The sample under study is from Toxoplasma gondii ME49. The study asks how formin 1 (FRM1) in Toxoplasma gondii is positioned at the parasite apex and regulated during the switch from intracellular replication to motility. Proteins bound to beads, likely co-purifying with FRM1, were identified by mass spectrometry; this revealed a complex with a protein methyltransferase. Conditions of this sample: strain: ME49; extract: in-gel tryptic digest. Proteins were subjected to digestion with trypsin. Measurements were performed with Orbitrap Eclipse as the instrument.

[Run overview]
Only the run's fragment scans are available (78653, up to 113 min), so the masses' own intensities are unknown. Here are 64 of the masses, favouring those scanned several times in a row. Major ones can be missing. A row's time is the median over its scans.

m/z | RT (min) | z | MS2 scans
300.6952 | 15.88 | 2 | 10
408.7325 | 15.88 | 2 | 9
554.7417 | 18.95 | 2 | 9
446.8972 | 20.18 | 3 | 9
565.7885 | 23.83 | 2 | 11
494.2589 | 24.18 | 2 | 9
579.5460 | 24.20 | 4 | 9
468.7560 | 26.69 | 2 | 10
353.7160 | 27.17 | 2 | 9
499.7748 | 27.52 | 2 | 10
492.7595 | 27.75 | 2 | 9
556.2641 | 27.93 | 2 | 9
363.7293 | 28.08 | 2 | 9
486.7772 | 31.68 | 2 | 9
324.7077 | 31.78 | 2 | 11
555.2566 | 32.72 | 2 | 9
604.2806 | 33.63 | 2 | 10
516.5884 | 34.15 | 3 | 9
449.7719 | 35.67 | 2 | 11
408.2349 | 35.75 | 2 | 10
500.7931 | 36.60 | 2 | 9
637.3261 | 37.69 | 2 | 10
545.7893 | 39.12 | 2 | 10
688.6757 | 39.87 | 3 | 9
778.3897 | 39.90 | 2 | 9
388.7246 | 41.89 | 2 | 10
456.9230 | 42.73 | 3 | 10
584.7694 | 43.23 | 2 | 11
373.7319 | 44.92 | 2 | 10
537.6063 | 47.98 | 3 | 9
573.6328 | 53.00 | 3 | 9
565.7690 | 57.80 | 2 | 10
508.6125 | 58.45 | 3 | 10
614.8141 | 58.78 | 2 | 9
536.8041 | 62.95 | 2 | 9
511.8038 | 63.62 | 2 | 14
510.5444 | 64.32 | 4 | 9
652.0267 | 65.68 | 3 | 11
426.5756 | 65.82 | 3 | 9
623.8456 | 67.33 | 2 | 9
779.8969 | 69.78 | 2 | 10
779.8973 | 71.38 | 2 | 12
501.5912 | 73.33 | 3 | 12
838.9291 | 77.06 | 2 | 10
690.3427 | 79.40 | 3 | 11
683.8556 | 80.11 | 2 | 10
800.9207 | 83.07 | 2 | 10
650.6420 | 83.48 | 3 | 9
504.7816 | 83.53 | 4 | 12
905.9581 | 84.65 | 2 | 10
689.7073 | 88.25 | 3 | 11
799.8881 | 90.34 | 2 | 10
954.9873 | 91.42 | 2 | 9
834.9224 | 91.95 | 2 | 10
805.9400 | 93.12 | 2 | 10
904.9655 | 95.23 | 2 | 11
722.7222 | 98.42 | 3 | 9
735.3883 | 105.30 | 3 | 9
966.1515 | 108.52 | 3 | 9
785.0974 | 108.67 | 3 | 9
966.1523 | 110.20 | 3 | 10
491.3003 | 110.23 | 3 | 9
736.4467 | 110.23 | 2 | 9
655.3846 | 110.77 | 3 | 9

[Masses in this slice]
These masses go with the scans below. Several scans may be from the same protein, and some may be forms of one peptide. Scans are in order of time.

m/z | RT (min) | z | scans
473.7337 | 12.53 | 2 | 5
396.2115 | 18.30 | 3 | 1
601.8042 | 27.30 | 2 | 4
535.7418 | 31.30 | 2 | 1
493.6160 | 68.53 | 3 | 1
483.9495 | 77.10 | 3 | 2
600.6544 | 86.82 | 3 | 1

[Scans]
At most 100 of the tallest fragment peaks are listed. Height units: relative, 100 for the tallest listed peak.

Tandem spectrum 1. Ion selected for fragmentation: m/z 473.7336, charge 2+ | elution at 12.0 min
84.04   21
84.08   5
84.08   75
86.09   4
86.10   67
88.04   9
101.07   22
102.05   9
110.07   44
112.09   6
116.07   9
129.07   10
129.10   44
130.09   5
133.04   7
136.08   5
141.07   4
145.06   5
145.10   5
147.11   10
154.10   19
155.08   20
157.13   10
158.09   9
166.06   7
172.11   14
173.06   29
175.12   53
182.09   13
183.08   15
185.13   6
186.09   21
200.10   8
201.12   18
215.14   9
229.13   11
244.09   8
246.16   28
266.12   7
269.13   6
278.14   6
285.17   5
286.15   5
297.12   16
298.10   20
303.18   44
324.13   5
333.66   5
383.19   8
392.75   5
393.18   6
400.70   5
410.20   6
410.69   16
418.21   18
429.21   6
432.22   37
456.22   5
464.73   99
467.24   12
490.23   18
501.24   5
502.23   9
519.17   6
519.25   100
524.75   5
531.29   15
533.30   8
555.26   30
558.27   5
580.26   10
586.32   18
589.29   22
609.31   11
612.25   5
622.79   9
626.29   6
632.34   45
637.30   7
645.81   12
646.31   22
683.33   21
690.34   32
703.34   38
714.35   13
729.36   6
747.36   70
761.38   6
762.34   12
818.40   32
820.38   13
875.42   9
Interpretation: AGGATVEDAR
Estimated probability: 98%
Source protein: Histone lysine methyltransferase, SET, putative (TGME49_292170, S8F0I2)
Assignments: immonium E-H2O (84.04), immonium D (88.04), a(2) (101.07), immonium E (102.05), immonium R-NH3 (112.09), b(2) (129.07), a(3) (158.09), y(1) (175.12), b(3) (186.09), y(2)-NH3 (229.13), y(2) (246.16), y(8)-H2O++ (400.70), y(9)-H2O++ (429.21), precursor-H2O++ (464.73), y(4) (490.23), y(6) (690.34), y(7) (761.38), y(8) (818.40), y(9) (875.42)
Probable co-eluting peptide: QADLSEQR, 2+, precursor 473.73. Ions: b(2) (200.10), y(2) (303.18), y(3) (432.22), y(4) (519.25), y(5) (632.34), y(6) (747.36)

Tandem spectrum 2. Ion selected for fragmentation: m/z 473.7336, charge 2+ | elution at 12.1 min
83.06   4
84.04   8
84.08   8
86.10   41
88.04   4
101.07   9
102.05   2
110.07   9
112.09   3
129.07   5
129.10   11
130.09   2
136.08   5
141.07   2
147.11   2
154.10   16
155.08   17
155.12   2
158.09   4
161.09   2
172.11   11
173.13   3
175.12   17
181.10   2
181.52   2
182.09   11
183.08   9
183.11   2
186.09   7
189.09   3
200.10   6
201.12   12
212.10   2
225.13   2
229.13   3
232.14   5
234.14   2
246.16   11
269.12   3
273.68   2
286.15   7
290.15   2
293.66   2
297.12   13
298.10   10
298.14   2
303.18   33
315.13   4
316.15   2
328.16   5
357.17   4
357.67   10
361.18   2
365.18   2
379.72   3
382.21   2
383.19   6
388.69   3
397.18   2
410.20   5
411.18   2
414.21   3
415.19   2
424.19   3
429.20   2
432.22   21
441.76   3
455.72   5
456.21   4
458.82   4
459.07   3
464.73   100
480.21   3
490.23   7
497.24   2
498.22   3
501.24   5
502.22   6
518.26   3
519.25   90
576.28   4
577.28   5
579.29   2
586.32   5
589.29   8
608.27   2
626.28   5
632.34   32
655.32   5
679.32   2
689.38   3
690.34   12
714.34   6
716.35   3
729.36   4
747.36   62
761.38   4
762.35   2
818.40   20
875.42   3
Same precursor as scan 1 and at about the same time. Recurring here: that scan's b(3), y(1), y(2), y(4), y(6), y(7), y(8) and y(9).
Interpretation: AGGATVEDAR
Estimated probability: 99%
Source protein: Histone lysine methyltransferase, SET, putative (TGME49_292170, S8F0I2)
Assignments: immonium E-H2O (84.04), immonium D (88.04), a(2) (101.07), immonium E (102.05), immonium R-NH3 (112.09), b(2) (129.07), a(3) (158.09), y(1) (175.12), b(3) (186.09), y(2)-NH3 (229.13), y(2) (246.16), y(3) (361.18), y(9)-H2O++ (429.20), precursor-H2O++ (464.73), y(4) (490.23), y(5) (589.29), y(6) (690.34), y(7) (761.38), y(8) (818.40), y(9) (875.42)
Probable co-eluting peptide: QADLSEQR, 2+, precursor 473.73. Ions: b(2) (200.10), y(2) (303.18), b(3) (315.13), y(3) (432.22), y(4) (519.25), y(5) (632.34), y(6) (747.36)

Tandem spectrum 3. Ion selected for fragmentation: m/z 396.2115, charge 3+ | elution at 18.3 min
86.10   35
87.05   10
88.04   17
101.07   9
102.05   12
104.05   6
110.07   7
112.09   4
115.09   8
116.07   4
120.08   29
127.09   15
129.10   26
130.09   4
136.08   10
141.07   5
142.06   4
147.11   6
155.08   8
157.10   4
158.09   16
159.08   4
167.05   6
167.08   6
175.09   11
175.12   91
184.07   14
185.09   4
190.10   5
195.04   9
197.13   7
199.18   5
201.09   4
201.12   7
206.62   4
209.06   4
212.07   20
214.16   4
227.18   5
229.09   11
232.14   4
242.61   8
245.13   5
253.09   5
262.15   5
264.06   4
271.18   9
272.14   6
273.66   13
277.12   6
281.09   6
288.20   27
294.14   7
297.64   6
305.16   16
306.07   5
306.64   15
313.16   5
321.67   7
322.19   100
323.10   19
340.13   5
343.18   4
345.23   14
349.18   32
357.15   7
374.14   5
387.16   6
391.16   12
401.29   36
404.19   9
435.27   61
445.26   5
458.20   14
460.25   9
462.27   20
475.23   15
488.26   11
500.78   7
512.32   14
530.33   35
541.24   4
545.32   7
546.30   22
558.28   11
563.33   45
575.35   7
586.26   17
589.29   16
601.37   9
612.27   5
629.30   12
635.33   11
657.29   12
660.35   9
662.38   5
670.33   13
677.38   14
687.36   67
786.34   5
Interpretation: ADRDQAEILR
Estimated probability: 99%
Source protein: Histone lysine methyltransferase, SET, putative (TGME49_292170, S8F0I2)
Assignments: immonium L/I (86.10), immonium D (88.04), immonium Q (101.07), immonium E (102.05), immonium R-NH3 (112.09), y(1)-NH3 (158.09), a(2) (159.08), y(1) (175.12), y(2)-NH3 (271.18), y(2) (288.20), b(3) (343.18), internal DRD (387.16), y(3) (401.29), b(4) (458.20), y(8)++ (500.78), y(4)-H2O (512.32), y(4) (530.33), b(5) (586.26), y(5) (601.37), a(6) (629.30), b(6) (657.29), b(7) (786.34)

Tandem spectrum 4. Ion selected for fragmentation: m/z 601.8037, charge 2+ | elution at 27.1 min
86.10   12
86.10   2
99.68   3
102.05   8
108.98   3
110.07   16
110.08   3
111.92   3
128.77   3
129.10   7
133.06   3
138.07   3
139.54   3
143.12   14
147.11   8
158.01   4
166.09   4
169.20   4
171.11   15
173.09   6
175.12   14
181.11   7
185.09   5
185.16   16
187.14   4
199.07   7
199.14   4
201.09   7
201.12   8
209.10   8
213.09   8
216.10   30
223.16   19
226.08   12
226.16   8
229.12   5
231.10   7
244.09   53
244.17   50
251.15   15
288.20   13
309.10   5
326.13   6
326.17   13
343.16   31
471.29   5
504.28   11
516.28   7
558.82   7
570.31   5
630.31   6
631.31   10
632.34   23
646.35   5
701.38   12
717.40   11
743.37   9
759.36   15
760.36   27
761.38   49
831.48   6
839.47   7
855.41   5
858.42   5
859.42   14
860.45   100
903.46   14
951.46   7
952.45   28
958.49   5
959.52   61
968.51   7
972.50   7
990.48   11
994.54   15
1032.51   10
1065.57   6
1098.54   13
Interpretation: NEVVEQSELR
Estimated probability: 99%
Source protein: Histone lysine methyltransferase, SET, putative (TGME49_292170, S8F0I2)
Assignments: immonium L/I (86.10), immonium E (102.05), y(1) (175.12), internal VV (199.14), internal EV-CO (201.12), a(2) (216.10), b(2)-H2O (226.08), internal EV (229.12), b(2) (244.09), y(2) (288.20), b(3)-NH3 (326.13), b(3) (343.16), y(4) (504.28), y(5) (632.34), y(6)-H2O (743.37), y(6) (761.38), y(7) (860.45), y(8) (959.52)
Probable co-eluting peptide: VAEGEVM[Oxidation]GAVPK, 2+, precursor 601.81. Ions: y(1) (147.11), b(2) (171.11), y(2) (244.17), y(5) (471.29), y(7) (717.40), y(9) (903.46), y(10) (1032.51)

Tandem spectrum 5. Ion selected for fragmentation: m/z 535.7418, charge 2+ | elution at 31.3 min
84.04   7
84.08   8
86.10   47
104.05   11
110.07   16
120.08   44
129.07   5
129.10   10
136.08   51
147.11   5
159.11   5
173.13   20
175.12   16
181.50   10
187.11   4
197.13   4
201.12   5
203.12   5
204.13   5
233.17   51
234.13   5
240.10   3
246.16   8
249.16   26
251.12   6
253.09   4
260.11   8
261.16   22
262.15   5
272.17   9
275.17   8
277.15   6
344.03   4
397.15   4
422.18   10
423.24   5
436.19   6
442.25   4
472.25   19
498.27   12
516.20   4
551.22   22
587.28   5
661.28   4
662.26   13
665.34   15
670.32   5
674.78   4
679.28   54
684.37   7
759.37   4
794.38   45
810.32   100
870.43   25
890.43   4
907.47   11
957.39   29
Interpretation: LFMQEC[Carbamidomethyl]SR
Estimated probability: 99%
Source protein: Histone lysine methyltransferase, SET, putative (TGME49_292170, S8F0I2)
Assignments: immonium E-H2O (84.04), immonium L/I (86.10), immonium M (104.05), immonium F (120.08), y(1) (175.12), a(2) (233.17), internal MQ (260.11), b(2) (261.16), y(2) (262.15), y(6)-NH3++ (397.15), y(3) (422.18), y(4) (551.22), y(5)-NH3 (662.26), y(5) (679.28), y(6) (810.32), y(7) (957.39)

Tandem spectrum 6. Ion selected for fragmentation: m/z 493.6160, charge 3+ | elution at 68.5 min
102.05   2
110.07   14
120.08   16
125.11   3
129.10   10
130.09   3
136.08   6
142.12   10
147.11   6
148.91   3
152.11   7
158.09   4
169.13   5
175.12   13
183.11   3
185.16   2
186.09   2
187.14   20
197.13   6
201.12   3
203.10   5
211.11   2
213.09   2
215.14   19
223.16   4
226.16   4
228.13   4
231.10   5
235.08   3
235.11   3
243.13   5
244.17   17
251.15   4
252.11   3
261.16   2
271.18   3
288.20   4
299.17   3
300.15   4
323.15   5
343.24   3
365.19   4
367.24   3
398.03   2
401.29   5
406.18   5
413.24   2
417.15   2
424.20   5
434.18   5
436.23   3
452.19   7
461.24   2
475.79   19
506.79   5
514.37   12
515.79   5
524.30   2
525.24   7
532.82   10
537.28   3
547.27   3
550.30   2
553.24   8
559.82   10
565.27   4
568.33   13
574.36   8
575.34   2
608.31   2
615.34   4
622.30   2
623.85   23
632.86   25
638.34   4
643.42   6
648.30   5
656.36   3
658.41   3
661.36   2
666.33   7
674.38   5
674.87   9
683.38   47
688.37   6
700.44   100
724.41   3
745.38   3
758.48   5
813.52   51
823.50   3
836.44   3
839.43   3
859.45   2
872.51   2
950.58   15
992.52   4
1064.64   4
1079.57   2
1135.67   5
Interpretation: LTEANHIGEILLR
Estimated probability: 50%
Other possibilities: LTEANHIGELLLR, 50%
I/L variants: identical fragment masses.
Source protein: Histone lysine methyltransferase, SET, putative (TGME49_292170, S8F0I2)
Assignments (first sequence): immonium E (102.05), immonium H (110.07), y(1)-NH3 (158.09), y(1) (175.12), internal AN (186.09), a(2) (187.14), b(2)-H2O (197.13), internal TE-CO (203.10), internal TE-H2O (213.09), b(2) (215.14), internal HI-CO (223.16), internal TE (231.10), internal EI (243.13), internal HI (251.15), internal NH (252.11), y(2)-NH3 (271.18), y(2) (288.20), internal ANH (323.15), internal NHI (365.19), y(3) (401.29), internal IGEI (413.24), internal ANHI (436.23), internal EANH (452.19), y(8)++ (475.79), y(4) (514.37), y(9)-NH3++ (524.30), y(9)++ (532.82), y(10)-NH3++ (559.82), y(10)++ (568.33), y(11)-H2O++ (623.85), y(11)++ (632.86), y(5) (643.42), b(6)-H2O (648.30), b(6) (666.33), y(12)-H2O++ (674.38), y(12)-NH3++ (674.87), y(12)++ (683.38), y(6) (700.44), y(7) (813.52), y(8) (950.58), y(9) (1064.64), y(10) (1135.67)

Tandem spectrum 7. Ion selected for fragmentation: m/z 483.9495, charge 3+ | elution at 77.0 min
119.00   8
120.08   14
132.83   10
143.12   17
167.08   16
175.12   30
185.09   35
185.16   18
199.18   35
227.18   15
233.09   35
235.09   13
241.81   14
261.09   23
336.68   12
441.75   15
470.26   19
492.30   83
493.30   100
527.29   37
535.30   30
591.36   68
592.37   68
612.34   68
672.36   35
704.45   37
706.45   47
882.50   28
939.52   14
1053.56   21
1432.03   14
Interpretation: ILGLNGPLHFAAAR
Estimated probability: 99%
Source protein: Histone lysine methyltransferase, SET, putative (TGME49_292170, S8F0I2)
Assignments: immonium F (120.08), y(1) (175.12), a(2) (199.18), b(2) (227.18), y(6)++ (336.68), y(8)++ (441.75), y(9)++ (470.26), y(10)++ (527.29), y(5) (535.30), y(12)++ (612.34), y(6) (672.36), y(8) (882.50), y(9) (939.52), y(10) (1053.56)

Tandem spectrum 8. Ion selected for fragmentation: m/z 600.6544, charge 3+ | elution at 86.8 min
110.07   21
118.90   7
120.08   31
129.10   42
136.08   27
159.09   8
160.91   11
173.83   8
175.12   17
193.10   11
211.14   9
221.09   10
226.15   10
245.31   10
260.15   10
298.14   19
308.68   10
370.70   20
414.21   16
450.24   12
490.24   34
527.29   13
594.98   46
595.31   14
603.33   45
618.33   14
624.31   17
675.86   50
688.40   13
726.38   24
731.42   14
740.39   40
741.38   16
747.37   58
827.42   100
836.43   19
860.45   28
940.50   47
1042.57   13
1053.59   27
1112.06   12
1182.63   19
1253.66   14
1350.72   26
Interpretation: KGYTPAELLSHLWER
Estimated probability: 99%
Source protein: Histone lysine methyltransferase, SET, putative (TGME49_292170, S8F0I2)
Assignments: immonium H (110.07), immonium Y (136.08), immonium W (159.09), y(1) (175.12), internal GY (221.09), internal PAE (298.14), y(5)++ (370.70), y(6)++ (414.21), b(4) (450.24), y(3) (490.24), y(8)++ (527.29), precursor-NH3+++ (594.98), y(4) (603.33), b(6) (618.33), y(11)++ (675.86), y(12)++ (726.38), y(5) (740.39), b(7) (747.37), y(6) (827.42), y(14)++ (836.43), b(8) (860.45), y(7) (940.50), b(10)-H2O (1042.57), y(8) (1053.59), y(9) (1182.63), y(10) (1253.66), y(11) (1350.72)

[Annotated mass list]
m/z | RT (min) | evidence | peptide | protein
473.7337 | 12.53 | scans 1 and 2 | AGGATVEDAR | Histone lysine methyltransferase, SET, putative (S8F0I2)
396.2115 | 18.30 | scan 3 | ADRDQAEILR | Histone lysine methyltransferase, SET, putative (S8F0I2)
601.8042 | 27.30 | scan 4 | NEVVEQSELR | Histone lysine methyltransferase, SET, putative (S8F0I2)
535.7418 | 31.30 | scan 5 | LFMQEC[Carbamidomethyl]SR | Histone lysine methyltransferase, SET, putative (S8F0I2)
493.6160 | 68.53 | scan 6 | LTEANHIGEILLR (I or L uncertain) | Histone lysine methyltransferase, SET, putative (S8F0I2)
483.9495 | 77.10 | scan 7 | ILGLNGPLHFAAAR | Histone lysine methyltransferase, SET, putative (S8F0I2)
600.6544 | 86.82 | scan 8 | KGYTPAELLSHLWER | Histone lysine methyltransferase, SET, putative (S8F0I2)

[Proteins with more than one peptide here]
- Scans 1, 2, 3, 4, 5, 6, 7 and 8: 7 peptides of Histone lysine methyltransferase, SET, putative (TGME49_292170, S8F0I2). These scans cover residues 1051-1068, 1090-1103, 1303-1315, 1328-1342, 1348-1357 and 1389-1398 of its 1599 residues.